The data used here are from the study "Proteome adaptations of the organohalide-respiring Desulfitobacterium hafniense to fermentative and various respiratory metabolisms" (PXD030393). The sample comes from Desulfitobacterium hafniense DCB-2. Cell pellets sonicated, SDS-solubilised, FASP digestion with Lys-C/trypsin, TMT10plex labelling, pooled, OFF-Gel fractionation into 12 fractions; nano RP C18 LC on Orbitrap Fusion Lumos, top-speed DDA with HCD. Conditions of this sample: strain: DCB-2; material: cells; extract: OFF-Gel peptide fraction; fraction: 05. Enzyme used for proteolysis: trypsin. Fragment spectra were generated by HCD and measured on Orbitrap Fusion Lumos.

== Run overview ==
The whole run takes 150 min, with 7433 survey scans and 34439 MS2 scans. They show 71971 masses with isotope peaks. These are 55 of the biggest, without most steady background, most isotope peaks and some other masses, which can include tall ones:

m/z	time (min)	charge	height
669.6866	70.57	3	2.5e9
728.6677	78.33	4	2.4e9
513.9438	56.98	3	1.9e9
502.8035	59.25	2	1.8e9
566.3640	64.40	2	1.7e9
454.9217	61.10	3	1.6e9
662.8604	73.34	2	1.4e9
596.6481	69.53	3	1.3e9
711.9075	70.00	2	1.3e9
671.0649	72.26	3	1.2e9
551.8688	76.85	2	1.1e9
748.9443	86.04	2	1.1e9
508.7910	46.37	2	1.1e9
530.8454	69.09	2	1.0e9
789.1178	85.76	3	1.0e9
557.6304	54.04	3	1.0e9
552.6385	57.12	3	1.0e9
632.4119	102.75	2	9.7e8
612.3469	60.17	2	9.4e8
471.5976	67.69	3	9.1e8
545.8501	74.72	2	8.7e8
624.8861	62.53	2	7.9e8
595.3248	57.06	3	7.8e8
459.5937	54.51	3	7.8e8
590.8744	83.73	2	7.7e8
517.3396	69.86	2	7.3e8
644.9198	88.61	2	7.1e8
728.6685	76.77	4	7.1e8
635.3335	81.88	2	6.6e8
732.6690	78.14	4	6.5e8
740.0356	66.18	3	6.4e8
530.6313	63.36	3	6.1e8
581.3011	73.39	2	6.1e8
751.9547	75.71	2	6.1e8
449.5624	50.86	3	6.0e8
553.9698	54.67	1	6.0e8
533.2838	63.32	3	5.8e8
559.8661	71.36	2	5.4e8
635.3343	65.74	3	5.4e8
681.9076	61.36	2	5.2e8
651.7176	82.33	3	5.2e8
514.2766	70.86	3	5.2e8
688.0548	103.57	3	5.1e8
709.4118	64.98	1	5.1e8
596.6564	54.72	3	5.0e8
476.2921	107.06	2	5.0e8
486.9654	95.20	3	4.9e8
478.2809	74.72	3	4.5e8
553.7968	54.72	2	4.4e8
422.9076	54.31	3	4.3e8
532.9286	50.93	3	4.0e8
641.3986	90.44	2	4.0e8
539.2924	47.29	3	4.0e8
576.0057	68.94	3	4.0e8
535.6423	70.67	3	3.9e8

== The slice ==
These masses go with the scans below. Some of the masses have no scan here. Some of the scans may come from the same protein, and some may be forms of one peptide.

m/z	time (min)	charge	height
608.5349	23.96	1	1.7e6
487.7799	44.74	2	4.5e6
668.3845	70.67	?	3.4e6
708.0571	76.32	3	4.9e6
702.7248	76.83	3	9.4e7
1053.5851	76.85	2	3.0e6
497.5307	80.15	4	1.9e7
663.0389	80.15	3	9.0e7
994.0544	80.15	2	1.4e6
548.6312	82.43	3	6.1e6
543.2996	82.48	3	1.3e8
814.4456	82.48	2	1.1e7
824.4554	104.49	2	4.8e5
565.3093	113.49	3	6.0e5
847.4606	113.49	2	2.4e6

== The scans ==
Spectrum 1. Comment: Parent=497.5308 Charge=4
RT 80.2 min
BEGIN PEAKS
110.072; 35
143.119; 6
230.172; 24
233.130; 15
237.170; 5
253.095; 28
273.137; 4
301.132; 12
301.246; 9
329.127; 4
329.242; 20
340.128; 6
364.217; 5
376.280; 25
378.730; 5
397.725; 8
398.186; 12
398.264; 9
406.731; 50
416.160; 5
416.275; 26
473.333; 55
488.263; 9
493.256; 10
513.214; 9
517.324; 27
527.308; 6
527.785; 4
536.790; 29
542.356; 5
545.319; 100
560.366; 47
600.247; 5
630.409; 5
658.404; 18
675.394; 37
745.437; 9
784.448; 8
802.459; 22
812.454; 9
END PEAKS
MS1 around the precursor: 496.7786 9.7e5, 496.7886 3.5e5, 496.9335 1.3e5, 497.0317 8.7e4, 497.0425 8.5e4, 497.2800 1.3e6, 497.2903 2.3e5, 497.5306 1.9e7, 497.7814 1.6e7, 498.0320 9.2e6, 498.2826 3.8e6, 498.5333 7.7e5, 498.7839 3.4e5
Peptide: [TMT6plex]-VSELSGIPYHDSPK[TMT6plex]
Confidence: high
Peak identities: 110.072: H immonium, 230.172: tag ion, 237.170: y2(2+), 253.095: internal-HD, 273.137: internal-YH-CO, 301.132: internal-YH, 301.246: a1, 329.242: b1, 340.128: internal-HDS, 376.280: y1, 397.725: y5-H2O(2+), 398.186: internal-PYH, 398.264: b2-H2O, 406.731: y5(2+), 416.160: internal-YHD, 416.275: b2, 473.333: y2, 488.263: y6(2+), 513.214: internal-PYHD, 517.324: a3, 527.308: b3-H2O, 527.785: y7-H2O(2+), 536.790: y7(2+), 542.356: y3-H2O, 545.319: b3, 560.366: y3, 600.247: internal-PYHDS, 630.409: a4, 658.404: b4, 675.394: y4, 745.437: b5, 784.448: b6-H2O, 802.459: b6, 812.454: y5

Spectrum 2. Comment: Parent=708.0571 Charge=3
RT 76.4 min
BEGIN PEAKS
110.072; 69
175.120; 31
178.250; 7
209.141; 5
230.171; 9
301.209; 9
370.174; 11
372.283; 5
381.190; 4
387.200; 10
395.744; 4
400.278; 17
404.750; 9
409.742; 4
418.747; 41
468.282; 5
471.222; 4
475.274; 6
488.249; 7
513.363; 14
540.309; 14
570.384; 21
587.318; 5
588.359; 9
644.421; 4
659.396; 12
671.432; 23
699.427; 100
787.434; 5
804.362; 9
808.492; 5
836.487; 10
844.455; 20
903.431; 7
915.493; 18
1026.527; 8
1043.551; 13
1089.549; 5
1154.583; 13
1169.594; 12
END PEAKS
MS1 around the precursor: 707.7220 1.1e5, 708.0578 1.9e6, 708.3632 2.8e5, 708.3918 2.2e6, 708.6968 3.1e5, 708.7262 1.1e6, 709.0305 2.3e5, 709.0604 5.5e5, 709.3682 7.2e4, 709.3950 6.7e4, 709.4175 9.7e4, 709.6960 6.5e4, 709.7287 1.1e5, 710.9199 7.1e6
Peptide: no peptide assigned

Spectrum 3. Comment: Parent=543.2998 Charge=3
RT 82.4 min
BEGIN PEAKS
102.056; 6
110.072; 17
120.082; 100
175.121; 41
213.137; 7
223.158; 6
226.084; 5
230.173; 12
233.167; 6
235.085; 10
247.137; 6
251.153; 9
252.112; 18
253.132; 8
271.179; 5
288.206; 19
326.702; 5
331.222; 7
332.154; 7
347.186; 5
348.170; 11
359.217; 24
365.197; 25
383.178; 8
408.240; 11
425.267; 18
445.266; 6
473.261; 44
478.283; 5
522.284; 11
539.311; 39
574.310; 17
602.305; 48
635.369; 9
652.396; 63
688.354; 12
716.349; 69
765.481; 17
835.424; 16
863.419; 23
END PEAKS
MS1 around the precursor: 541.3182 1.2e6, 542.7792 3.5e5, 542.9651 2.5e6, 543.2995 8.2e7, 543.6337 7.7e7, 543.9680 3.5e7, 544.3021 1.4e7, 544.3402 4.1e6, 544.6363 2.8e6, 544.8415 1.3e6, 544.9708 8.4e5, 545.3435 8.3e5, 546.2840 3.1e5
Peptide: [TMT6plex]-ENENFILNHLR
Confidence: high
Peak identities: 102.056: E immonium, 110.072: H immonium, 120.082: F immonium, 175.121: y1, 213.137: y3(2+), 223.158: internal-HL-CO, 230.173: tag ion, 251.153: internal-HL, 252.112: internal-NH, 271.179: y2-NH3, 288.206: y2, 326.702: y5(2+), 331.222: a1, 359.217: b1, 365.197: internal-LNH, 408.240: y3-NH3, 425.267: y3, 445.266: a2, 473.261: b2, 478.283: internal-ILNH, 522.284: y4-NH3, 539.311: y4, 574.310: a3, 602.305: b3, 635.369: y5-NH3, 652.396: y5, 688.354: a4, 716.349: b4, 765.481: y6, 835.424: a5, 863.419: b5

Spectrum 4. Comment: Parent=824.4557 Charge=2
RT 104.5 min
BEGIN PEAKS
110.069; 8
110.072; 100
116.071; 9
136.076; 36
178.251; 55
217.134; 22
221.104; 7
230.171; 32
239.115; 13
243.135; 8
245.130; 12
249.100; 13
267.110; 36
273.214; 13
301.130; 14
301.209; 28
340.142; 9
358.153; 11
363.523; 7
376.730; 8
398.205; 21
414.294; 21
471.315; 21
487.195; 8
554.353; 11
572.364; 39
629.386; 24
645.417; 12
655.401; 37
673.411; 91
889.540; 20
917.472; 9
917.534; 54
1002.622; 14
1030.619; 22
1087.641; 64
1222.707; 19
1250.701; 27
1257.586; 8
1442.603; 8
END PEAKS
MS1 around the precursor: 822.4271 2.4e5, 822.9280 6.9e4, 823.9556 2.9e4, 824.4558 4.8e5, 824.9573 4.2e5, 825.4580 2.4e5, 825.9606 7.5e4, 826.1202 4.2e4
Peptide: [TMT6plex]-ALGTTPFLGYHEL
Confidence: high
Peak identities: 110.072: H immonium, 136.076: Y immonium, 217.134: internal-PF-CO, 230.171: tag ion, 239.115: internal-HE-CO, 243.135: y2-H2O, 245.130: internal-PF, 249.100: internal-HE-H2O, 267.110: internal-HE, 273.214: a1, 301.130: internal-YH, 301.209: b1, 358.153: internal-GYH, 398.205: y3, 414.294: b2, 471.315: b3, 487.195: internal-GYHE, 554.353: b4-H2O, 572.364: b4, 645.417: a5, 655.401: b5-H2O, 673.411: b5, 889.540: a7, 917.534: b7, 1002.622: a8, 1030.619: b8, 1087.641: b9, 1222.707: a10, 1250.701: b10

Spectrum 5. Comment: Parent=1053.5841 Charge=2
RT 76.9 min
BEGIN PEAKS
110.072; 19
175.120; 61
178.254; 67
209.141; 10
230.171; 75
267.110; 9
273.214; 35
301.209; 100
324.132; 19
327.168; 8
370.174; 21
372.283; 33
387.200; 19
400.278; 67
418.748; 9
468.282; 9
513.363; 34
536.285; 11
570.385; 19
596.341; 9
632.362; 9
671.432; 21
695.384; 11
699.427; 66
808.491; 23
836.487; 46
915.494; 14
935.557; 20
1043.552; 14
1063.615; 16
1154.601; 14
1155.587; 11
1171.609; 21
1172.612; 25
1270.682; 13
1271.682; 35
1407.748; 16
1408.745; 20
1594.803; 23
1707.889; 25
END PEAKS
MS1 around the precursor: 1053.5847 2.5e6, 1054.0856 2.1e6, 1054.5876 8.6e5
Peptide: [TMT6plex]-AVLGEHVQQAGSLVTPDR
Confidence: high
Peak identities: 110.072: H immonium, 175.120: y1, 230.171: tag ion, 267.110: internal-EH, 273.214: a1, 301.209: b1, 324.132: internal-GEH, 370.174: y3-NH3, 372.283: a2, 387.200: y3, 400.278: b2, 513.363: b3, 570.385: b4, 596.341: b9(2+), 671.432: a5, 699.427: b5, 808.491: a6, 836.487: b6, 915.494: y9, 935.557: b7, 1043.552: y10, 1063.615: b8, 1171.609: y11, 1172.612: y11 iso1, 1270.682: y12, 1407.748: y13, 1408.745: y13 iso1

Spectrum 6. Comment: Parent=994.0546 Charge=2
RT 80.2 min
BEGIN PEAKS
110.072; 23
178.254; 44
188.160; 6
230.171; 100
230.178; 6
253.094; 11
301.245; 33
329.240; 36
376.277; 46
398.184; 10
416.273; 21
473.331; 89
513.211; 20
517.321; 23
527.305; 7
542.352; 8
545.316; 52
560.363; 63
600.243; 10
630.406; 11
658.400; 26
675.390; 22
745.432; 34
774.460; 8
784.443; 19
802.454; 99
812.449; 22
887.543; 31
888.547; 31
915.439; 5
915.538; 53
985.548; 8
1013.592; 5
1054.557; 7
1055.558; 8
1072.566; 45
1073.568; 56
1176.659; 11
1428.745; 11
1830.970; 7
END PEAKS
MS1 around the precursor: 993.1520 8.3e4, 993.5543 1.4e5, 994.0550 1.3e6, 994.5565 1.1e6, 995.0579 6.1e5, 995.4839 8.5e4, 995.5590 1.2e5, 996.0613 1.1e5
The same neutral mass as scan 1, in a different charge state and at about the same time. Shared peaks include that scan's b4, b5, b6, y1, y2, y3, y4 and y5.
Peptide: [TMT6plex]-VSELSGIPYHDSPK[TMT6plex]
Confidence: high
Peak identities: 110.072: H immonium, 230.171: tag ion, 253.094: internal-HD, 301.245: a1, 329.240: b1, 376.277: y1, 398.184: internal-PYH, 416.273: b2, 473.331: y2, 513.211: internal-PYHD, 517.321: a3, 527.305: b3-H2O, 542.352: y3-H2O, 545.316: b3, 560.363: y3, 600.243: internal-PYHDS, 630.406: a4, 658.400: b4, 675.390: y4, 745.432: b5, 774.460: a6, 784.443: b6-H2O, 802.454: b6, 812.449: y5, 887.543: a7, 888.547: a7 iso1, 915.538: b7, 985.548: prec-NH3(2+), 1054.557: y7-H2O, 1055.558: y7-H2O iso1, 1072.566: y7, 1073.568: y7 iso1

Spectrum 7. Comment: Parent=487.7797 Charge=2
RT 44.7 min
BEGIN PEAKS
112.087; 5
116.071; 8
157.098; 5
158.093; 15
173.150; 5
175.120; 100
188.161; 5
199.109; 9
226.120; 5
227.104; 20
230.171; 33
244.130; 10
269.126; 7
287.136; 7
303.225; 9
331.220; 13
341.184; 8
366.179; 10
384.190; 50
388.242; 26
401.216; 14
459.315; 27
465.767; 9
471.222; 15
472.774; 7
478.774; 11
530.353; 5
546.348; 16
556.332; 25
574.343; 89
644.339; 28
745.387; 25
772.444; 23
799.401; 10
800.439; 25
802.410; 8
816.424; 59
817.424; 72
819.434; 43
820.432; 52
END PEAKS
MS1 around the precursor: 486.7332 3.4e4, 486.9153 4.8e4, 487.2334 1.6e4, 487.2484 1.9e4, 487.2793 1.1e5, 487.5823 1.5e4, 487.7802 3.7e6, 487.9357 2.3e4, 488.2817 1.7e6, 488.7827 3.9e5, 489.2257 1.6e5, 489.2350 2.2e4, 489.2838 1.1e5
Peptide: [TMT6plex]-TGVSPER
Confidence: fairly high
Peak identities: 112.087: R-NH3 immonium, 157.098: internal-GV, 158.093: y1-NH3, 175.120: y1, 199.109: internal-PE-CO, 226.120: internal-GVS-H2O, 227.104: internal-PE, 230.171: tag ion, 244.130: internal-GVS, 287.136: y2-NH3, 303.225: a1, 331.220: b1, 341.184: internal-GVSP, 384.190: y3-NH3, 388.242: b2, 401.216: y3, 459.315: a3, 471.222: y4-NH3, 478.774: prec-H2O(2+), 546.348: a4, 556.332: b4-H2O, 574.343: b4, 644.339: y6, 772.444: a6, 800.439: b6

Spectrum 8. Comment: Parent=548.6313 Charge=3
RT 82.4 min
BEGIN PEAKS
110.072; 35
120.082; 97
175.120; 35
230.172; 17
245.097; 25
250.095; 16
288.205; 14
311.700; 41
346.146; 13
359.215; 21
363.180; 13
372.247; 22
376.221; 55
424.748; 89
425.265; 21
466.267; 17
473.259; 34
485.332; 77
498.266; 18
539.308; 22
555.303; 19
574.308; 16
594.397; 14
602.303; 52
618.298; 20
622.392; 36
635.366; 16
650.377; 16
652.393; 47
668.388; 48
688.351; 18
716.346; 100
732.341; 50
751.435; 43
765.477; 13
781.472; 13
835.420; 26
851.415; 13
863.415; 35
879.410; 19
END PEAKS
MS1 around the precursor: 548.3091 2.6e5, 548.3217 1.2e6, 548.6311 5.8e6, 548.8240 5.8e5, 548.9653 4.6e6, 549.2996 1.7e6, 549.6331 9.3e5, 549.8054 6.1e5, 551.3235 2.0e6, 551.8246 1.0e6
Peptide: no confident match

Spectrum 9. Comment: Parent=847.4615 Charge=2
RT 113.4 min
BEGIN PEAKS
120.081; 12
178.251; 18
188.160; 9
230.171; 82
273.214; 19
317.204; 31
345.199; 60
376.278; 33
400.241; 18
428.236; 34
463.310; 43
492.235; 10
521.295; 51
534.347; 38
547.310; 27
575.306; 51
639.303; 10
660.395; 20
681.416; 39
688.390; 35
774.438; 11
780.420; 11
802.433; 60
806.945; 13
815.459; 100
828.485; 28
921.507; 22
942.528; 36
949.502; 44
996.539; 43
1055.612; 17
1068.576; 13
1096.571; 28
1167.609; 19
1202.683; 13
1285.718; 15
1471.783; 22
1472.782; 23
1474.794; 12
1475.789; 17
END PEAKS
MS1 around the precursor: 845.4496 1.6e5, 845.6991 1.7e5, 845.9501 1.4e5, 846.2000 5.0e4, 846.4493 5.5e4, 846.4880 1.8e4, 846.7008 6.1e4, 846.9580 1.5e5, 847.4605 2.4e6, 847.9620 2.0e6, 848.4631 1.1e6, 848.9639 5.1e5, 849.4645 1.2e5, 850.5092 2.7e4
Peptide: [TMT6plex]-DM[Oxidation]FLNFFASK[TMT6plex]
Confidence: high
Peak identities: 120.081: F immonium, 230.171: tag ion, 317.204: a1, 345.199: b1, 376.278: y1, 428.236: b2-CH4SO, 463.310: y2, 492.235: b2, 534.347: y3, 575.306: b3-CH4SO, 639.303: b3, 681.416: y4, 688.390: b4-CH4SO, 802.433: b5-CH4SO, 815.459: prec-CH4SO(2+), 828.485: y5, 942.528: y6, 949.502: b6-CH4SO, 1055.612: y7, 1096.571: b7-CH4SO, 1167.609: b8-CH4SO, 1202.683: y8, 1285.718: y9-CH4SO

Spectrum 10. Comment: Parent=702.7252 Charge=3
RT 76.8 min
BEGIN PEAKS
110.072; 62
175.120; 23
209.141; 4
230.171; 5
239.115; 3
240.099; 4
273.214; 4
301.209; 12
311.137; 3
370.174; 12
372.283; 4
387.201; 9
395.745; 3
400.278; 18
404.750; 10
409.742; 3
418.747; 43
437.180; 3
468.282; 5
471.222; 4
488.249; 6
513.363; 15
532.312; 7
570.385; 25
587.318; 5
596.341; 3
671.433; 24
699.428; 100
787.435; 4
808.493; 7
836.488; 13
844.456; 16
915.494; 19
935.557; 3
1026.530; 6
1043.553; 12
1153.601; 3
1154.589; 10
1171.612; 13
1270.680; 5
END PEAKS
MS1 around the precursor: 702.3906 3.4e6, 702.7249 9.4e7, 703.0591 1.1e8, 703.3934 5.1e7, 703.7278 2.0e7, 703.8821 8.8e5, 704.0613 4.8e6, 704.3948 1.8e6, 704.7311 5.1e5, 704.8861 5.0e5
Same neutral mass as scan 5, in a different charge state and at about the same time. Recurring here: that scan's b7, b9(2+), y1, y3, y9, y10, y11 and y12.
Peptide: [TMT6plex]-AVLGEHVQQAGSLVTPDR
Confidence: high
Peak identities: 110.072: H immonium, 175.120: y1, 230.171: tag ion, 273.214: a1, 301.209: b1, 370.174: y3-NH3, 372.283: a2, 387.201: y3, 400.278: b2, 409.742: b6-H2O(2+), 418.747: b6(2+), 468.282: b7(2+), 471.222: y4-NH3, 488.249: y4, 513.363: b3, 532.312: b8(2+), 570.385: b4, 587.318: y5, 596.341: b9(2+), 671.433: a5, 699.428: b5, 787.435: y7, 808.493: a6, 836.488: b6, 844.456: y8, 915.494: y9, 935.557: b7, 1026.530: y10-NH3, 1043.553: y10, 1153.601: y11-H2O, 1154.589: y11-NH3, 1171.612: y11, 1270.680: y12

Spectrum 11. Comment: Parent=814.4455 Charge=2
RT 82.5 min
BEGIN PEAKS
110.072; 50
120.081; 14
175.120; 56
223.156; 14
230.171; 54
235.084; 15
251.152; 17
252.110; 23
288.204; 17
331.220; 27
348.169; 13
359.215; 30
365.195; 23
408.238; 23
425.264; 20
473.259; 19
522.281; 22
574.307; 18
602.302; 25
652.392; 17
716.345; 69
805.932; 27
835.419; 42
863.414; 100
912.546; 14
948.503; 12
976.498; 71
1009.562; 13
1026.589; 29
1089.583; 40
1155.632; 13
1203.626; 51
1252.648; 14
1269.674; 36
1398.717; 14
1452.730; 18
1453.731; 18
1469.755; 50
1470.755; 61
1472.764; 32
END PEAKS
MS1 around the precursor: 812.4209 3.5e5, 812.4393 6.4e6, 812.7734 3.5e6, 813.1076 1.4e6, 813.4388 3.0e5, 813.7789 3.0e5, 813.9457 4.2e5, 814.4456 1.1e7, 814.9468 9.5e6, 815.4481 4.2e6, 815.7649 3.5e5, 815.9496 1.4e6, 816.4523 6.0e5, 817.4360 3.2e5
Same neutral mass as scan 3, in a different charge state and at about the same time. Shared peaks include that scan's b2, b3, b4, b5, y1, y2, y3 and y5.
Peptide: [TMT6plex]-ENENFILNHLR
Confidence: high
Peak identities: 110.072: H immonium, 120.081: F immonium, 175.120: y1, 223.156: internal-HL-CO, 230.171: tag ion, 251.152: internal-HL, 252.110: internal-NH, 288.204: y2, 331.220: a1, 359.215: b1, 365.195: internal-LNH, 408.238: y3-NH3, 425.264: y3, 473.259: b2, 522.281: y4-NH3, 574.307: a3, 602.302: b3, 652.392: y5, 716.345: b4, 805.932: prec-NH3(2+), 835.419: a5, 863.414: b5, 912.546: y7, 948.503: a6, 976.498: b6, 1009.562: y8-NH3, 1026.589: y8, 1089.583: b7, 1155.632: y9, 1203.626: b8, 1252.648: y10-NH3, 1269.674: y10

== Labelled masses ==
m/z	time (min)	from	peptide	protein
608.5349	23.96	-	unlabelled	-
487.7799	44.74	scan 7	[TMT6plex]-TGVSPER	alaS
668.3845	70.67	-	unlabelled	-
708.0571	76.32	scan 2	unlabelled	-
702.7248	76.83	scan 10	[TMT6plex]-AVLGEHVQQAGSLVTPDR	alaS
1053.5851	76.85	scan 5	[TMT6plex]-AVLGEHVQQAGSLVTPDR	alaS
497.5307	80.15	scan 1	[TMT6plex]-VSELSGIPYHDSPK[TMT6plex]	a variant or close relative of alaS
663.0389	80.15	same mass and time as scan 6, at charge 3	[TMT6plex]-VSELSGIPYHDSPK[TMT6plex]	a variant or close relative of alaS
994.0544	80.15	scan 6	[TMT6plex]-VSELSGIPYHDSPK[TMT6plex]	a variant or close relative of alaS
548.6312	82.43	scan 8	unlabelled	-
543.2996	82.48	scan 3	[TMT6plex]-ENENFILNHLR	alaS
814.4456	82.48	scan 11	[TMT6plex]-ENENFILNHLR	alaS
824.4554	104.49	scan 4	[TMT6plex]-ALGTTPFLGYHEL	alaS
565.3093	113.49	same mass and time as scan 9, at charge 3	[TMT6plex]-DM[Oxidation]FLNFFASK[TMT6plex]	alaS
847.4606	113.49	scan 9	[TMT6plex]-DM[Oxidation]FLNFFASK[TMT6plex]	alaS

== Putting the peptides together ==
- Scans 1, 3, 4, 5, 6, 7, 9, 10 and 11: 6 peptides of Alanine--tRNA ligase (alaS, Q24UT2) or of its close relatives.